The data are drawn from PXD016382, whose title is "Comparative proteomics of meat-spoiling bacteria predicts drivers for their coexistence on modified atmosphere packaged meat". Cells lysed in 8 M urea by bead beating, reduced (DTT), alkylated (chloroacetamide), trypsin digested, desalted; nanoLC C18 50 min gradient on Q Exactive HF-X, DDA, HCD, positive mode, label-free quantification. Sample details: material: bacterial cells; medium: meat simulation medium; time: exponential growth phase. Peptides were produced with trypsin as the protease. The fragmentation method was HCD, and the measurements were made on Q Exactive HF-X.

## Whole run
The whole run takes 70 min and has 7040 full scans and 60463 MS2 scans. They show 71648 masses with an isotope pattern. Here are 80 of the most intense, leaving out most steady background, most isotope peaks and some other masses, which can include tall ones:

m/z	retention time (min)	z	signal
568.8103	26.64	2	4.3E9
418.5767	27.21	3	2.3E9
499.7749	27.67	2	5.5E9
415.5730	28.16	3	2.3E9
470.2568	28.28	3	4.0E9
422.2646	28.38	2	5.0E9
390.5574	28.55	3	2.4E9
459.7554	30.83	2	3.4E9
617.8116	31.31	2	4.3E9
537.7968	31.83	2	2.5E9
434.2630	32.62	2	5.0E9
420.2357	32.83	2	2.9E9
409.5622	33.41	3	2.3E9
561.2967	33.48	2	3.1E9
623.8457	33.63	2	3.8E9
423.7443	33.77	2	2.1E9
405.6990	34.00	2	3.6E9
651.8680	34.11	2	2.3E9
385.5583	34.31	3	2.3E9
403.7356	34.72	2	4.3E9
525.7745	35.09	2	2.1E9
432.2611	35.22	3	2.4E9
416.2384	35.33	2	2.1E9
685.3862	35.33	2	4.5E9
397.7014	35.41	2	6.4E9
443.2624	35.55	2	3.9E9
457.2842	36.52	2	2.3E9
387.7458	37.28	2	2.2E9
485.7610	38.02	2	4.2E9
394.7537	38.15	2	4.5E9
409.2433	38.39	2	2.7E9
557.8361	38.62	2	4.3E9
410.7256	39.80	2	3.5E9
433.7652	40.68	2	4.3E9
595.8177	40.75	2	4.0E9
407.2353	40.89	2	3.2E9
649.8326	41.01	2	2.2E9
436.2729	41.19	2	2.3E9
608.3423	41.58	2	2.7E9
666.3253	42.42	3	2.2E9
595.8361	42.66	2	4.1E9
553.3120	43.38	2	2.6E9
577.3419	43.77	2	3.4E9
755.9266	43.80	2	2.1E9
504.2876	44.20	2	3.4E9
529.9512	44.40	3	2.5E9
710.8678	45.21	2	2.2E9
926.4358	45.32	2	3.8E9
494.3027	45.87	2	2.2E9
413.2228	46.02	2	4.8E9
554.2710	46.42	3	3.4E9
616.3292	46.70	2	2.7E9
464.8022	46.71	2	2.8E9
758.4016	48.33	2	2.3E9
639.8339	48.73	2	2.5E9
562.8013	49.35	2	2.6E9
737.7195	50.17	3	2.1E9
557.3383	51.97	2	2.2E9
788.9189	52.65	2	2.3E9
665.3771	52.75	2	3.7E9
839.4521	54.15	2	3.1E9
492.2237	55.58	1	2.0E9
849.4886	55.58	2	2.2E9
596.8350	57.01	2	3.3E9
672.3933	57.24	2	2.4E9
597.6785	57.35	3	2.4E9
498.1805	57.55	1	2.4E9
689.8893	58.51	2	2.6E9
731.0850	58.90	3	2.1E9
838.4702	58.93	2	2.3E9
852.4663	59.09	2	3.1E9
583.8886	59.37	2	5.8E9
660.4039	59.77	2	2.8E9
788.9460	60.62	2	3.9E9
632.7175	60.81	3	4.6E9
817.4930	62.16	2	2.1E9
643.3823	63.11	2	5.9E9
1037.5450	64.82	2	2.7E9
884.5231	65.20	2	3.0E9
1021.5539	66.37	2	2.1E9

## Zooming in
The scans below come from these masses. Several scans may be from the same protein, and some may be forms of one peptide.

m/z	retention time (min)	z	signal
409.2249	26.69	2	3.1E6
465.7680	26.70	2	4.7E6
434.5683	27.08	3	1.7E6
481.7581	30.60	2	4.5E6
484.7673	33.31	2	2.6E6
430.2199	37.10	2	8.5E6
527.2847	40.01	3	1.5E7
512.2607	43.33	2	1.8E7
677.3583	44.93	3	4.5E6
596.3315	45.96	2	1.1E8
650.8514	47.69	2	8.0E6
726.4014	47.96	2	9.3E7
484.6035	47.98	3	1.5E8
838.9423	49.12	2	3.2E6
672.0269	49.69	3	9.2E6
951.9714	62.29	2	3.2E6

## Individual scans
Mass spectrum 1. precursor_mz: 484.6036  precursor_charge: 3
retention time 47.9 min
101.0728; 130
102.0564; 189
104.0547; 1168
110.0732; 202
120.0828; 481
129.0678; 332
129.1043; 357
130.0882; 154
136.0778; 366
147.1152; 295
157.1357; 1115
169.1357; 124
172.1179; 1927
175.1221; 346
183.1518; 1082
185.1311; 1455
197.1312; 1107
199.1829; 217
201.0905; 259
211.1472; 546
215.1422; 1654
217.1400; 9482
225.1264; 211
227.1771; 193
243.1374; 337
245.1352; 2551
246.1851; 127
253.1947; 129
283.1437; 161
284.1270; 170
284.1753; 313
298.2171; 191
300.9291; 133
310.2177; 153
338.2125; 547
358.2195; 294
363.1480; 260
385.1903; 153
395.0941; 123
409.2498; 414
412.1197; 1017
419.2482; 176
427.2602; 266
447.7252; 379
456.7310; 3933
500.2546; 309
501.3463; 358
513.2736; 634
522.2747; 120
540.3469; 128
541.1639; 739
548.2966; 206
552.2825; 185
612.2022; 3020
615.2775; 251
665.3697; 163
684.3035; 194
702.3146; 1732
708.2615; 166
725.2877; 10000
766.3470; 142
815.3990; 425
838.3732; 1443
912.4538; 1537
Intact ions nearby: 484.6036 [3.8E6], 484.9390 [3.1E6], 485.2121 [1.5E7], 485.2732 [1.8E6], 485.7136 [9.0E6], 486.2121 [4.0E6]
Match: EIIALPISDSEHK
P(correct): 0.99
Peak identities: 456.7310 y8²⁺ | 702.3146 y6 | 215.1422 a2 | 912.4538 y8 | 513.2736 y9²⁺ | 338.2125 b3-H2O | 815.3990 y7 | 409.2498 b4-H2O | 447.7252 y8-H2O²⁺ | 129.1043 y1-H2O | 243.1374 b2 | 284.1753 y2 | 500.2546 y4 | 147.1152 y1 | 427.2602 b4 | 615.2775 y5 | 225.1264 b2-H2O | 110.0732 immonium H | 684.3035 y6-H2O | 298.2171 internal IIA | 102.0564 a1 | 130.0882 y1-NH3 | 540.3469 b5

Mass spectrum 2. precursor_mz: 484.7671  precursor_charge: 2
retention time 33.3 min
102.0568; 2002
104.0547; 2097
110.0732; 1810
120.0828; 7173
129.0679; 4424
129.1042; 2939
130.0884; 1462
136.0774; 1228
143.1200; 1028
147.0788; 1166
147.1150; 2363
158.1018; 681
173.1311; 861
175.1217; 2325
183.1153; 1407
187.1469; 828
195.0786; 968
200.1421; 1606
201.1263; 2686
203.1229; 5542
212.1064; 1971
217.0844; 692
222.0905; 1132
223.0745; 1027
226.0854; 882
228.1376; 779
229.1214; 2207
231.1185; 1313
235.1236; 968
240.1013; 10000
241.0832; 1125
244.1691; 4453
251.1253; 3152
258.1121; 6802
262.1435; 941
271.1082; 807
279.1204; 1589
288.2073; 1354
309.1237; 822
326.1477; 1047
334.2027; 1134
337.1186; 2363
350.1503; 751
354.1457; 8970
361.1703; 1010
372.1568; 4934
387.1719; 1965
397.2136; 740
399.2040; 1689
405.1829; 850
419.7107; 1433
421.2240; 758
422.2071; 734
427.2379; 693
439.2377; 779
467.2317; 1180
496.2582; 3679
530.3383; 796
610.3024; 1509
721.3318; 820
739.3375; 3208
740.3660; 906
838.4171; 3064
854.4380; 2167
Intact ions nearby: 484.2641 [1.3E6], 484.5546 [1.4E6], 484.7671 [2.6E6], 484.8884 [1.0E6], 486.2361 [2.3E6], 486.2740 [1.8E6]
Match: no confident match

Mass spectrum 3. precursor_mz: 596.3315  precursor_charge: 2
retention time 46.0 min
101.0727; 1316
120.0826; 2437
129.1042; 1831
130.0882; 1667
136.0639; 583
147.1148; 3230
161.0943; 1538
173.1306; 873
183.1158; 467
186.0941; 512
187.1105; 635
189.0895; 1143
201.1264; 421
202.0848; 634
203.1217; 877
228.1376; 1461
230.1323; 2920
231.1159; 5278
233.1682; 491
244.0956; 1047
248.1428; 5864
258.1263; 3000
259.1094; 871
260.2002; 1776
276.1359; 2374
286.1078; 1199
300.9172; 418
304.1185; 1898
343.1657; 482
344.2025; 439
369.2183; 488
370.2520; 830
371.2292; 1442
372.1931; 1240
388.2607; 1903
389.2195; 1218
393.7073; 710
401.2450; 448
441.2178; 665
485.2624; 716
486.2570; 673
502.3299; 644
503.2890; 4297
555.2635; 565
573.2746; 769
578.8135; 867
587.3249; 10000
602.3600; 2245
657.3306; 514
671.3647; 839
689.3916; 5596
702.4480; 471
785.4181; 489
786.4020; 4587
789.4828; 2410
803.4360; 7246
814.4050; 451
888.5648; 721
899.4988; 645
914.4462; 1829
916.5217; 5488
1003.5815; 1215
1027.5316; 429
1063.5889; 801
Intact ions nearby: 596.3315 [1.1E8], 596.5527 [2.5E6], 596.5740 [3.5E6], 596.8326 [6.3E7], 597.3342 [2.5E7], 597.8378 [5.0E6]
Match: QFLNSVDQLK
P(correct): 0.99
Peak identities: 587.3249 precursor-H2O²⁺ | 803.4360 y7 | 248.1428 a2 | 689.3916 y6 | 916.5217 y8 | 786.4020 y7-NH3 | 503.2890 y4 | 147.1148 y1 | 258.1263 b2-H2O | 120.0826 immonium F | 276.1359 b2 | 602.3600 y5 | 388.2607 y3 | 129.1042 y1-H2O | 914.4462 b8-H2O | 260.2002 y2 | 130.0882 y1-NH3 | 228.1376 internal LN | 371.2292 y3-NH3 | 101.0727 a1 | 372.1931 b3-NH3 | 389.2195 b3 | 244.0956 internal DQ | 259.1094 b2-NH3 | 671.3647 b6-H2O | 370.2520 y3-H2O | 1063.5889 y9 | 573.2746 b5-NH3 | 393.7073 y7-NH3²⁺ | 486.2570 y4-NH3 | 899.4988 y8-NH3 | 187.1105 internal SV | 202.0848 internal NS | 785.4181 y7-H2O | 343.1657 internal VDQ | 1027.5316 b9-H2O

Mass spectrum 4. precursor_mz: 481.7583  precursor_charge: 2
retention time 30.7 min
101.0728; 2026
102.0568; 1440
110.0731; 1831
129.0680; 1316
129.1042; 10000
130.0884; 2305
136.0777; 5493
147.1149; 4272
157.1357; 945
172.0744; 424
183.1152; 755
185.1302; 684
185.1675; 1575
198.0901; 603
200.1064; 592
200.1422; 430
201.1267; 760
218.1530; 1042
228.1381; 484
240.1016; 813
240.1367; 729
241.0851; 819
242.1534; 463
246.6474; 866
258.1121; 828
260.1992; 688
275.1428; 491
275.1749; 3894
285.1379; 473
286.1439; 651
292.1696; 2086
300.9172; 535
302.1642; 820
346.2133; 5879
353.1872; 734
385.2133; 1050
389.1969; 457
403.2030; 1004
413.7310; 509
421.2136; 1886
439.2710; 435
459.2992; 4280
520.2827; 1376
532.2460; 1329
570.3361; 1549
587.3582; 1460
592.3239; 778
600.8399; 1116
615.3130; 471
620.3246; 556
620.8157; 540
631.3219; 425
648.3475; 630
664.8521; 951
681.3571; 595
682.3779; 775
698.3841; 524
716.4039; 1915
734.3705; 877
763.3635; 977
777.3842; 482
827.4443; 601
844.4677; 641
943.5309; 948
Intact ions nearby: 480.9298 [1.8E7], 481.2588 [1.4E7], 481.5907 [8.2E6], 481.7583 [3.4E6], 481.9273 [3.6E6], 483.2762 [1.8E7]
Match: unassigned

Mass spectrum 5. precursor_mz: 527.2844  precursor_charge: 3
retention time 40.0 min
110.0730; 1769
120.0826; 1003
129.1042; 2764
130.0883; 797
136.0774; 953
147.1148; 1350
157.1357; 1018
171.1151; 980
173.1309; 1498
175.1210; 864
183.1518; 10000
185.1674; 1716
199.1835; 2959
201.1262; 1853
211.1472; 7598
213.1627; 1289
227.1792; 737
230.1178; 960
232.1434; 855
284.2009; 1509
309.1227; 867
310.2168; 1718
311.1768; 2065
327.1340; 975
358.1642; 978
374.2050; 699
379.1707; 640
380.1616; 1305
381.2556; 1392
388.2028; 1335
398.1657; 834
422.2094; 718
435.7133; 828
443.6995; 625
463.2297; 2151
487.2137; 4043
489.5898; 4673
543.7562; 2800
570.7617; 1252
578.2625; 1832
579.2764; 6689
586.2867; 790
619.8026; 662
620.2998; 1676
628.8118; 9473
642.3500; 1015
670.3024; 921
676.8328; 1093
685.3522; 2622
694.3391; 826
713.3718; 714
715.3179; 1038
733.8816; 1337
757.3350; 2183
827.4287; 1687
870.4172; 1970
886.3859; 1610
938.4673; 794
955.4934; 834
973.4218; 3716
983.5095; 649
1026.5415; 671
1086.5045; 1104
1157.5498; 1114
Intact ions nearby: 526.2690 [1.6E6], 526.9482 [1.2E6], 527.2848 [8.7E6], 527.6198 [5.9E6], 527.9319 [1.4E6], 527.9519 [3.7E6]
Match: IPIVAISGNHDSSNR
P(correct): 0.99
Peak identities: 183.1518 a2 | 628.8118 y12²⁺ | 211.1472 b2 | 579.2764 y11²⁺ | 489.5898 y14³⁺ | 487.2137 y9²⁺ | 973.4218 y9 | 543.7562 y10²⁺ | 685.3522 y13²⁺ | 463.2297 y4 | 201.1262 internal IS | 578.2625 y5 | 110.0730 immonium H | 310.2168 internal PIV | 185.1674 internal IV-CO | 620.2998 y12-NH3²⁺ | 886.3859 y8 | 284.2009 internal IVA | 173.1309 internal IS-CO | 381.2556 internal PIVA | 733.8816 y14²⁺ | 213.1627 internal IV | 570.7617 y11-NH3²⁺ | 1157.5498 y11 | 1086.5045 y10 | 676.8328 y13-NH3²⁺ | 715.3179 y6 | 171.1151 internal VA | 358.1642 y6²⁺ | 175.1210 y1 | 619.8026 y12-H2O²⁺ | 443.6995 y8²⁺

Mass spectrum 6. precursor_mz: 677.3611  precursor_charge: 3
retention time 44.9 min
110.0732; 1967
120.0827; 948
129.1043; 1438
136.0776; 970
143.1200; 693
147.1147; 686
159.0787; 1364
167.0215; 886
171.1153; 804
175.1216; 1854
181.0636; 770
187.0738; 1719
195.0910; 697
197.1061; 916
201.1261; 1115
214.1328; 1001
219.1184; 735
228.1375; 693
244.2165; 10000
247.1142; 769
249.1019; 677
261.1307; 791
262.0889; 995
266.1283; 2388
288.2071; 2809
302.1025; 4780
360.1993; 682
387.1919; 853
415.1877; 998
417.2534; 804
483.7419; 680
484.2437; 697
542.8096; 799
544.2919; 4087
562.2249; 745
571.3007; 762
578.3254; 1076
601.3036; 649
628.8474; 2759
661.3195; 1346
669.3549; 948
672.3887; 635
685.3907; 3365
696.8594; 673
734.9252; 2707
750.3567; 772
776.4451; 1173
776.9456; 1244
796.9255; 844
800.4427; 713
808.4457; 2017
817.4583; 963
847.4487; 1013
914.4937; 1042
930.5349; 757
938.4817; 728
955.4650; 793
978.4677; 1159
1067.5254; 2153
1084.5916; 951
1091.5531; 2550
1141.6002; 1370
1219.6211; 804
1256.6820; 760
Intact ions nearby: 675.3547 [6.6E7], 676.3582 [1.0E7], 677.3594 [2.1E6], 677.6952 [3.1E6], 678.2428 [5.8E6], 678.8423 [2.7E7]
Match: DADIM[Oxidation]VITAGINQKPGQSR
P(correct): 0.99
Peak identities: 302.1025 b3 | 544.2919 y5 | 685.3907 y13²⁺ | 628.8474 y12²⁺ | 734.9252 y14²⁺ | 808.4457 y15²⁺ | 175.1216 y1 | 187.0738 b2 | 159.0787 a2 | 776.9456 y15-CH4SO²⁺ 13C | 776.4451 y15-CH4SO²⁺ | 578.3254 y11²⁺ | 914.4937 y8 | 415.1877 b4 | 1084.5916 y10 | 387.1919 a4 | 542.8096 y10²⁺ | 1256.6820 y12 | 562.2249 b5 | 800.4427 y7 | 360.1993 internal IM[Oxidation]V | 672.3887 y6

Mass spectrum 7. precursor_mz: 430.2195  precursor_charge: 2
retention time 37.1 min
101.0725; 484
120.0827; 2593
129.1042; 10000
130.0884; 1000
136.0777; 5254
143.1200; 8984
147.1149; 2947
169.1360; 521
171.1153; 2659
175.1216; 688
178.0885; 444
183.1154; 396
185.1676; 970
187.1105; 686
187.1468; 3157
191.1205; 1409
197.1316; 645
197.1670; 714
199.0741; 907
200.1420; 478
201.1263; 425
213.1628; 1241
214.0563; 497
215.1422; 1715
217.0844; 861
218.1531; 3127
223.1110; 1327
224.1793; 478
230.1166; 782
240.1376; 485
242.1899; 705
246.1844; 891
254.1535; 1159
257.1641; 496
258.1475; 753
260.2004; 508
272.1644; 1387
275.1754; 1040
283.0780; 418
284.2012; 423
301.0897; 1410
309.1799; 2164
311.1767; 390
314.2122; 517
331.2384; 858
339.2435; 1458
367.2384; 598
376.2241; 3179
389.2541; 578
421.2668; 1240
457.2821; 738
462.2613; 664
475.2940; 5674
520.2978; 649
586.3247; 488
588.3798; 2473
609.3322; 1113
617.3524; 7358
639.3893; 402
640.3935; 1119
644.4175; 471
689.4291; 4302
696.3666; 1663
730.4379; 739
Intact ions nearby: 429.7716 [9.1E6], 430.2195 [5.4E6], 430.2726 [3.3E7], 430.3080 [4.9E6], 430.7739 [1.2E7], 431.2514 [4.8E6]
Match: YSFSEVK
P(correct): 0.98
Peak identities: 129.1042 y1-H2O | 136.0777 immonium Y | 147.1149 y1 | 120.0827 immonium F | 696.3666 y6 | 223.1110 a2 | 609.3322 y5 | 130.0884 y1-NH3 | 246.1844 y2 | 462.2613 y4

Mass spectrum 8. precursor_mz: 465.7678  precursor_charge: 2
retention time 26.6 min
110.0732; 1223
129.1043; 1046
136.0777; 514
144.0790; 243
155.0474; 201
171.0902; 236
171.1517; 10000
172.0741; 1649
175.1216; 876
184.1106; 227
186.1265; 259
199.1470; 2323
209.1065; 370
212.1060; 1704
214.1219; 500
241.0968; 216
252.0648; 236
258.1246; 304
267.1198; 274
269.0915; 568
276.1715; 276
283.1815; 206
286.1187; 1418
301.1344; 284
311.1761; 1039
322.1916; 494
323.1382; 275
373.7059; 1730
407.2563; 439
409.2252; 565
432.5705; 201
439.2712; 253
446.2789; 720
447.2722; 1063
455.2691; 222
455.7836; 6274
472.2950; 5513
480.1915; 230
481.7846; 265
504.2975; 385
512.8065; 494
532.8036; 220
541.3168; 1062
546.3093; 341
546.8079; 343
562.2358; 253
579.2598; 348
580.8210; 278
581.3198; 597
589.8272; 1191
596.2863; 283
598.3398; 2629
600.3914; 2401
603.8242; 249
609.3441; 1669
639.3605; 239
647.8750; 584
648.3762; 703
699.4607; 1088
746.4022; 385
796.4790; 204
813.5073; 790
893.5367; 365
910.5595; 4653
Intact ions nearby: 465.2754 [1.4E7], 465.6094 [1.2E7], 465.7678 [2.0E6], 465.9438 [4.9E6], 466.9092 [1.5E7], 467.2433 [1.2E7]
Match: IAHYIASR
P(correct): 0.99
Peak identities: 598.3398 b5 | 373.7059 y6²⁺ | 609.3441 y5 | 110.0732 immonium H | 175.1216 y1 | 446.2789 y4 | 409.2252 y7²⁺ | 136.0777 immonium Y | 322.1916 b3 | 746.4022 y6
Probably co-isolated: VVNGNPNVKPVTR, charge 3, m/z 465.27; its peaks: 199.1470 b2 | 276.1715 y2 | 472.2950 y4 | 600.3914 y5 | 699.4607 y6 | 813.5073 y7 | 910.5595 y8

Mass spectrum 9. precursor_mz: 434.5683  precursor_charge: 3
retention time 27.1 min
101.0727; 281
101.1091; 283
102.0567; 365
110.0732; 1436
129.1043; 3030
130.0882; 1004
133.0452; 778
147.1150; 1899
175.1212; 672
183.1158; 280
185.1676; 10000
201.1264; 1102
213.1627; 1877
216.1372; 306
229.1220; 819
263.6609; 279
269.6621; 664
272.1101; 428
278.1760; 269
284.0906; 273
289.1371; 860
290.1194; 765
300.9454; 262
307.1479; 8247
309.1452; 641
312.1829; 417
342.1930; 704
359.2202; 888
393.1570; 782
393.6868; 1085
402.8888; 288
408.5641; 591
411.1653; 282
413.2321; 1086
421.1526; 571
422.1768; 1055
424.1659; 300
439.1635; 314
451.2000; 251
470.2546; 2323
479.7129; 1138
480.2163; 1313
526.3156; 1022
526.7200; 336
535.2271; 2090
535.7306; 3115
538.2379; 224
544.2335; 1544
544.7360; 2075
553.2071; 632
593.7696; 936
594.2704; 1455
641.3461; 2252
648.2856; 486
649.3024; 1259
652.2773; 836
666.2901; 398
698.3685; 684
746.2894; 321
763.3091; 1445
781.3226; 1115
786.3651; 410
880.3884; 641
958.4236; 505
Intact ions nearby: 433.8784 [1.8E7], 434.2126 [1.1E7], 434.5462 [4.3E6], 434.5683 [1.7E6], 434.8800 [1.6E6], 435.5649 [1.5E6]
Match: unidentified

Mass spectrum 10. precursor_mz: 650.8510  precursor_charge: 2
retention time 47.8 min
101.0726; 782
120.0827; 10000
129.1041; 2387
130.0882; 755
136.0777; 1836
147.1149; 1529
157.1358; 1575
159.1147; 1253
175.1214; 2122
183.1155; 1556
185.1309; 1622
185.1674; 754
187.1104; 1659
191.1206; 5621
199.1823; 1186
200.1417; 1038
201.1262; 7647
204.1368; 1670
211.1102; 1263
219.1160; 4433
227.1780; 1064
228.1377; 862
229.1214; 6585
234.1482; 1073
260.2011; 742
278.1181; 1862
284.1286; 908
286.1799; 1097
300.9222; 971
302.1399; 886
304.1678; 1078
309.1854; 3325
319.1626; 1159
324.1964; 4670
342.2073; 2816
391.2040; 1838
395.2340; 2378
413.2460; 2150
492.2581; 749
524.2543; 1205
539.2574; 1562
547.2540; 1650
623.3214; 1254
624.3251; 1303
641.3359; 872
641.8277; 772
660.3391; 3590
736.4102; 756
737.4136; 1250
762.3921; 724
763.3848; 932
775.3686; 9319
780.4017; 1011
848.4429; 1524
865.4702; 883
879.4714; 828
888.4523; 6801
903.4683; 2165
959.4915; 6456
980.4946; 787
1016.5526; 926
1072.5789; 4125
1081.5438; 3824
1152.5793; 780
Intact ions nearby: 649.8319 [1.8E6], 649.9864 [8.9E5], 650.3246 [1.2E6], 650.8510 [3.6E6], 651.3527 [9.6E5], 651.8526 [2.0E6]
Match: EVLAIDINEER
P(correct): 0.99
Peak identities: 775.3686 y6 | 201.1262 a2 | 888.4523 y7 | 229.1214 b2 | 959.4915 y8 | 324.1964 b3-H2O | 1072.5789 y9 | 660.3391 y5 | 342.2073 b3 | 395.2340 b4-H2O | 413.2460 b4 | 175.1214 y1 | 547.2540 y4 | 185.1309 internal LA | 157.1358 internal LA-CO | 211.1102 b2-H2O | 304.1678 y2 | 200.1417 internal IN-CO | 228.1377 internal IN

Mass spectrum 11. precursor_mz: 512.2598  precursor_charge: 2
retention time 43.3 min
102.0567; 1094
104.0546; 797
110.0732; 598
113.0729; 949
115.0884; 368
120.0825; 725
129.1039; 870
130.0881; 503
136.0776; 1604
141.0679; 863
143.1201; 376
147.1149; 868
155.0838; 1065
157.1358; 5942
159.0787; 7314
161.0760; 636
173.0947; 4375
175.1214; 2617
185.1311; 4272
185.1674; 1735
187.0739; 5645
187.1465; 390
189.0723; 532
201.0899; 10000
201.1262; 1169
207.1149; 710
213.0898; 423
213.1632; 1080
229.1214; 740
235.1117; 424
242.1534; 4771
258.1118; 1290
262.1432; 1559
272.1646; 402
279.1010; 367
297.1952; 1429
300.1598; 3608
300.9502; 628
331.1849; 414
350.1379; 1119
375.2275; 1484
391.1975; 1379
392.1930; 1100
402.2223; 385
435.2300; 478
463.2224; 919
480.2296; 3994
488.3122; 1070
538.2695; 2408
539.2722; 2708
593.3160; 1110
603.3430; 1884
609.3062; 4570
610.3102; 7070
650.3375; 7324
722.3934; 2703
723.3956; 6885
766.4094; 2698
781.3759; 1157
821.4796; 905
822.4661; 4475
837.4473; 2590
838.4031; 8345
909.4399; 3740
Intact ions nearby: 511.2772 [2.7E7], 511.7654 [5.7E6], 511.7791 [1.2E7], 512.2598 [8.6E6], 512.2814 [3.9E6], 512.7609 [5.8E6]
Match: DAAYDIIDK
P(correct): 0.99
Peak identities: 159.0787 a2 | 187.0739 b2 | 766.4094 y6 | 837.4473 y7 | 603.3430 y5 | 136.0776 immonium Y | 262.1432 y2 | 375.2275 y3 | 258.1118 b3 | 488.3122 y4 | 129.1039 y1-H2O | 147.1149 y1 | 130.0881 y1-NH3
Probably co-isolated: LAGMGISMSR, charge 2, m/z 511.77; its peaks: 175.1214 y1 | 185.1311 b2 | 242.1534 b3 | 480.2296 y4 | 593.3160 y5 | 650.3375 y6 | 781.3759 y7 | 838.4031 y8 | 909.4399 y9

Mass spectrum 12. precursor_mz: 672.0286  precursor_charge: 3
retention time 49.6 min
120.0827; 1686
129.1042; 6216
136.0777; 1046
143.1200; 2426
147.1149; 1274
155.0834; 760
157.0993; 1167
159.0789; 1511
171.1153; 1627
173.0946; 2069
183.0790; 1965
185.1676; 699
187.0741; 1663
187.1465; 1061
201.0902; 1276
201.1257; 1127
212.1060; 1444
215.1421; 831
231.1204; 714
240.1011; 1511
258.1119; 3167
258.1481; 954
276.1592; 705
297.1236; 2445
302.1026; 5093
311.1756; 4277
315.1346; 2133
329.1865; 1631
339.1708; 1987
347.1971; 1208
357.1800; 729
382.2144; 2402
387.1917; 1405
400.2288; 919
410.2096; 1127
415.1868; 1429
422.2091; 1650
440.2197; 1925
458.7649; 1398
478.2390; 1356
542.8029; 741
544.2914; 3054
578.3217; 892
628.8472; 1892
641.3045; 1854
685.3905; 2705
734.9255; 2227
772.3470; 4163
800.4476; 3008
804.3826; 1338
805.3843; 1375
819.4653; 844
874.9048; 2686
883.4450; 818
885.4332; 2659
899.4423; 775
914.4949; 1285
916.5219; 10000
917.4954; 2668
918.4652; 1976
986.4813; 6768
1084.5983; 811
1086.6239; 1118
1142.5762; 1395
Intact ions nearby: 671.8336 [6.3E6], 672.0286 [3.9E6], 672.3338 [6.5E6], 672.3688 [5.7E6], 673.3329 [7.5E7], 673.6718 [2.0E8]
Against scan 6, the neutral mass is about 16.00 Da lighter. Recurring here: scan 6's y7, y8, y10, y10²⁺, y11²⁺, y12²⁺, y13²⁺ and y14²⁺.
Match: DADIMVITAGINQKPGQSR
P(correct): 0.99
Peak identities: 302.1026 b3 | 544.2914 y5 | 800.4476 y7 | 685.3905 y13²⁺ | 734.9255 y14²⁺ | 628.8472 y12²⁺ | 187.0741 b2 | 159.0789 a2 | 415.1868 b4 | 387.1917 a4 | 914.4949 y8 | 578.3217 y11²⁺ | 1084.5983 y10 | 542.8029 y10²⁺
Probably co-isolated: EAGVTIMYMAEK, charge 2, m/z 671.83; its peaks: 147.1149 y1 | 201.0902 b2 | 258.1119 b3 | 276.1592 y2 | 347.1971 y3 | 357.1800 b4 | 478.2390 y4 | 641.3045 y5 | 772.3470 y6 | 885.4332 y7 | 986.4813 y8 | 1142.5762 y10

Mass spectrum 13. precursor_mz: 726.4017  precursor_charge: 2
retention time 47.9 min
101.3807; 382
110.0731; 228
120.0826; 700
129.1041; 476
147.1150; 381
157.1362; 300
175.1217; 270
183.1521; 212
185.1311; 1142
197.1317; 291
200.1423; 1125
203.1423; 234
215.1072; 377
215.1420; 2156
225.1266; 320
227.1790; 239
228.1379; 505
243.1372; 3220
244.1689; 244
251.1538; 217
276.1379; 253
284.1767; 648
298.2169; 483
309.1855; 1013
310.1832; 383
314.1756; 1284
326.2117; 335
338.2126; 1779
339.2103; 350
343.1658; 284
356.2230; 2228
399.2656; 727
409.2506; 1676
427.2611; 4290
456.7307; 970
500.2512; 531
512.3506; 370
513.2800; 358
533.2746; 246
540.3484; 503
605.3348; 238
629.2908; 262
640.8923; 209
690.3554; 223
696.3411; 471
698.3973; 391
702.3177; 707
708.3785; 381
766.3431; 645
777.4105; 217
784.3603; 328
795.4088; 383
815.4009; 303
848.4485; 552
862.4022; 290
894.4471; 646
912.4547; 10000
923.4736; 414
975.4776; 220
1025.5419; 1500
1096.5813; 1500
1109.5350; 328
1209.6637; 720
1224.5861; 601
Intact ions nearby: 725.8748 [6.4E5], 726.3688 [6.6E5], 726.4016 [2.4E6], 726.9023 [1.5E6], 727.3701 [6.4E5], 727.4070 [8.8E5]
Same neutral mass as scan 1, at another charge and at about the same time. Recurring here: that scan's b5, y1, y2, y4, y6, y7, y8 and y8²⁺.
Match: EIIALPISDSEHK
P(correct): 0.99
Peak identities: 912.4547 y8 | 427.2611 b4 | 243.1372 b2 | 356.2230 b3 | 215.1420 a2 | 338.2126 b3-H2O | 409.2506 b4-H2O | 1025.5419 y9 | 1096.5813 y10 | 185.1311 internal IA | 456.7307 y8²⁺ | 399.2656 a4 | 1209.6637 y11 | 702.3177 y6 | 284.1767 y2 | 894.4471 y8-H2O | 500.2512 y4 | 540.3484 b5 | 298.2169 internal IIA | 129.1041 y1-H2O | 147.1150 y1 | 512.3506 a5 | 225.1266 b2-H2O | 815.4009 y7 | 157.1362 internal IA-CO | 629.2908 internal PISDSE | 227.1790 internal II | 605.3348 y11²⁺ | 110.0731 immonium H
Probably co-isolated: NIDWQVYEASAR, charge 2, m/z 726.36; its peaks: 175.1217 y1 | 228.1379 b2 | 343.1658 b3 | 533.2746 y5 | 696.3411 y6 | 795.4088 y7 | 923.4736 y8 | 1224.5861 y10

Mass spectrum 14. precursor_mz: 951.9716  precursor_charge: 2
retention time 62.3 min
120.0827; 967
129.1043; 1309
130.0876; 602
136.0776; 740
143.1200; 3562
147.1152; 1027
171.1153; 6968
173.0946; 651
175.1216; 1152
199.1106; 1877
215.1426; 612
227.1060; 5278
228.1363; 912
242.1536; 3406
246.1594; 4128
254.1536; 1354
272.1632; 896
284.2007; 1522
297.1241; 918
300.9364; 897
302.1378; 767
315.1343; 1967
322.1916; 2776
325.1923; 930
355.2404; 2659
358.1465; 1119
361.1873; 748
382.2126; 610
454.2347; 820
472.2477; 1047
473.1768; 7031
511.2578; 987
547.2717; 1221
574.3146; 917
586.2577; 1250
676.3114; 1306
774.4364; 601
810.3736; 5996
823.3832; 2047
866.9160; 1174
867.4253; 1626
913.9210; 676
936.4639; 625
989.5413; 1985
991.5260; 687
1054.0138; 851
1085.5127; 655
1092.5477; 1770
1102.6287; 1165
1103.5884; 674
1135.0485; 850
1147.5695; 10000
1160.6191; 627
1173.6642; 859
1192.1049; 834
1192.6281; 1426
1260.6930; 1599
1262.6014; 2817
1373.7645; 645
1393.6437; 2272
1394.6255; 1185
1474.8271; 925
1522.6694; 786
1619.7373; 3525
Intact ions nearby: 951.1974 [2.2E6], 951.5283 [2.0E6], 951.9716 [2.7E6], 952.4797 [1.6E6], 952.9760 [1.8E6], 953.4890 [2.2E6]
Match: AVLPEMDPNLFEWDAR
P(correct): 0.99
Peak identities: 1147.5695 y9 | 473.1768 internal PEMD | 171.1153 b2 | 810.3736 y13²⁺ | 227.1060 internal PE | 246.1594 y2 | 143.1200 a2 | 1619.7373 y13 | 1262.6014 y10 | 1393.6437 y11 | 823.3832 y6 | 199.1106 internal PE-CO | 867.4253 y14²⁺ 13C | 284.2007 b3 | 676.3114 y5 | 547.2717 y4 | 866.9160 y14²⁺ | 175.1216 y1 | 358.1465 internal PEM | 120.0827 immonium F | 325.1923 internal PNL | 228.1363 internal NL | 1522.6694 y12 | 361.1873 y3 | 936.4639 y7

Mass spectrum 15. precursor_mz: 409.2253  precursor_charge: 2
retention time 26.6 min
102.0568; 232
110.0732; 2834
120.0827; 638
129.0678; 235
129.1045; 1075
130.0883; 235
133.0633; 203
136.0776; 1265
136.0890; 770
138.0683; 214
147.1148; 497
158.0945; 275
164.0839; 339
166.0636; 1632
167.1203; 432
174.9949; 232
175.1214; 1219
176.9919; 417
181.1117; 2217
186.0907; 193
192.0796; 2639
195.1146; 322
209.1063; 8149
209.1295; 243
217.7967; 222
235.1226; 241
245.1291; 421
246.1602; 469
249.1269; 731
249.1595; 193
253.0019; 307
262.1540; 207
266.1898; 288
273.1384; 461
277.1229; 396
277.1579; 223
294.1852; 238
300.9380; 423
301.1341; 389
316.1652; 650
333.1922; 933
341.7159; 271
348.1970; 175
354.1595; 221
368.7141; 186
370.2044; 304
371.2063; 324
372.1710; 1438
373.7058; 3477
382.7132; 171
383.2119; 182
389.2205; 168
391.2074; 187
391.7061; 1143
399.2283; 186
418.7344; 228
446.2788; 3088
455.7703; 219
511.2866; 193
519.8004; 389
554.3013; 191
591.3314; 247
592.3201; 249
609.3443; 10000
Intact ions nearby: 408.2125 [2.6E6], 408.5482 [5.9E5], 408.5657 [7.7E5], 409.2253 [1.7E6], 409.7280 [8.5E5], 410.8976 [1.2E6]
Compared with scan 8, this peptide measures about 113.09 Da lighter. The two peak together, so the shorter may have broken off the longer in the ion source. Shared peaks include scan 8's y1, y4, y5 and y6²⁺. Shifted by that mass: scan 8's b3 to 209.1063 (b2 here).
Match: AHYIASR
P(correct): 0.99
Peak identities: 609.3443 y5 | 209.1063 b2 | 373.7058 y6²⁺ | 446.2788 y4 | 110.0732 immonium H | 181.1117 a2 | 372.1710 b3 | 136.0776 immonium Y | 175.1214 y1 | 333.1922 y3 | 316.1652 y3-NH3 | 273.1384 internal HY-CO | 245.1291 y2-NH3 | 301.1341 internal HY | 158.0945 y1-NH3 | 592.3201 y5-NH3 | 591.3314 y5-H2O | 277.1579 internal YI | 354.1595 b3-H2O | 262.1540 y2 | 348.1970 internal YIA

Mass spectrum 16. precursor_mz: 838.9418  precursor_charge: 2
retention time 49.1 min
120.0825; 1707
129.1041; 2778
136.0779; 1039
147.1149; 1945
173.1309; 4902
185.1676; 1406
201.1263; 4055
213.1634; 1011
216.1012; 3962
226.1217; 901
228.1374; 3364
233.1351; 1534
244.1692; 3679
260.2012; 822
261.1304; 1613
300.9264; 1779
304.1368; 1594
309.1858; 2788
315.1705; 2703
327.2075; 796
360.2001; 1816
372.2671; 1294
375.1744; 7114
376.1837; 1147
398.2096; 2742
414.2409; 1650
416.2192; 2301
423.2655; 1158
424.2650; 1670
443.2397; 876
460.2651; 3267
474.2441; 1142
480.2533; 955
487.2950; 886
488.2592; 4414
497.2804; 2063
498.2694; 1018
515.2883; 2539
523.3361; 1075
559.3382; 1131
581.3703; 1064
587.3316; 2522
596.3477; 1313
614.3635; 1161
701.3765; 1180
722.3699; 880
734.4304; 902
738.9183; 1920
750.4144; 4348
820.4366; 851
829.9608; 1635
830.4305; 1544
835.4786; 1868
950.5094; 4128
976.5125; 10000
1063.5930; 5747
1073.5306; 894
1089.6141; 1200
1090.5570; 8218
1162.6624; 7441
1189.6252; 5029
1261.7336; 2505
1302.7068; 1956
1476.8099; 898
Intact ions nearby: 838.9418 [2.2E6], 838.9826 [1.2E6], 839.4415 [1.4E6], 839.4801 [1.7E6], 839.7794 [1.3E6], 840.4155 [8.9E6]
Match: AGVM[Oxidation]IVNPEPTEYIK
P(correct): 0.99
Peak identities: 976.5125 y8 | 1090.5570 y9 | 375.1744 b4 | 1189.6252 y10 | 488.2592 b5 | 750.4144 y6 | 228.1374 b3 | 460.2651 a5 | 129.1041 y1-H2O | 587.3316 b6 | 1302.7068 y11 | 147.1149 y1 | 360.2001 internal VM[Oxidation]I | 424.2650 b5-CH4SO | 304.1368 internal GVM[Oxidation] | 830.4305 precursor-NH3²⁺ | 701.3765 b7 | 423.2655 y3 | 474.2441 internal M[Oxidation]IVN | 559.3382 a6 | 136.0779 immonium Y | 1073.5306 y9-NH3 | 260.2012 y2 | 327.2075 internal IVN
Probably co-isolated: SISQVVIDTTNFKPK, charge 2, m/z 838.98; its peaks: 201.1263 b2 | 244.1692 y2 | 372.2671 y3 | 416.2192 b4 | 515.2883 b5 | 614.3635 b6 | 734.4304 y6 | 835.4786 y7 | 950.5094 y8 | 1063.5930 y9 | 1162.6624 y10 | 1261.7336 y11

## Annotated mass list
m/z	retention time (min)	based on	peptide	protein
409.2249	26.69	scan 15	AHYIASR	ktrC
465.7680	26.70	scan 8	IAHYIASR	ktrC
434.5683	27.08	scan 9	no label	-
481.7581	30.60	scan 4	no label	-
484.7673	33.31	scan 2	no label	-
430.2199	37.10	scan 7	YSFSEVK	sbcD
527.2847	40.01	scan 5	IPIVAISGNHDSSNR	sbcD
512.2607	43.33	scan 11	DAAYDIIDK	lctE
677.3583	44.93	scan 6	DADIM[Oxidation]VITAGINQKPGQSR	lctE
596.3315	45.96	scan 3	QFLNSVDQLK	lctE
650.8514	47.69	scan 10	EVLAIDINEER	ktrC
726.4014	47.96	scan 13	EIIALPISDSEHK	lctE
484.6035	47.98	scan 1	EIIALPISDSEHK	lctE
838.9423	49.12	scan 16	AGVM[Oxidation]IVNPEPTEYIK	ktrC
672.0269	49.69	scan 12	DADIMVITAGINQKPGQSR	lctE
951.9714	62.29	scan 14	AVLPEMDPNLFEWDAR	Thymidylate synthase (A0A1D2LPA5)

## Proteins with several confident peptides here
- Scans 1, 3, 6, 11, 12 and 13: 4 peptides of L-lactate dehydrogenase (lctE, A0A1D2KFU4). These scans cover residues 73-91, 216-224 and 281-303 of its 310 residues.
- Scans 5 and 7: 2 peptides of Nuclease SbcCD subunit D (sbcD, A0A2X0QUS5). These scans cover residues 76-90 and 239-245 of its 383 residues.
- Scans 8, 10, 15 and 16: 4 peptides of Potassium uptake protein (ktrC, A0A1D2LBG0). These scans cover residues 33-43, 134-141 and 189-203 of its 225 residues.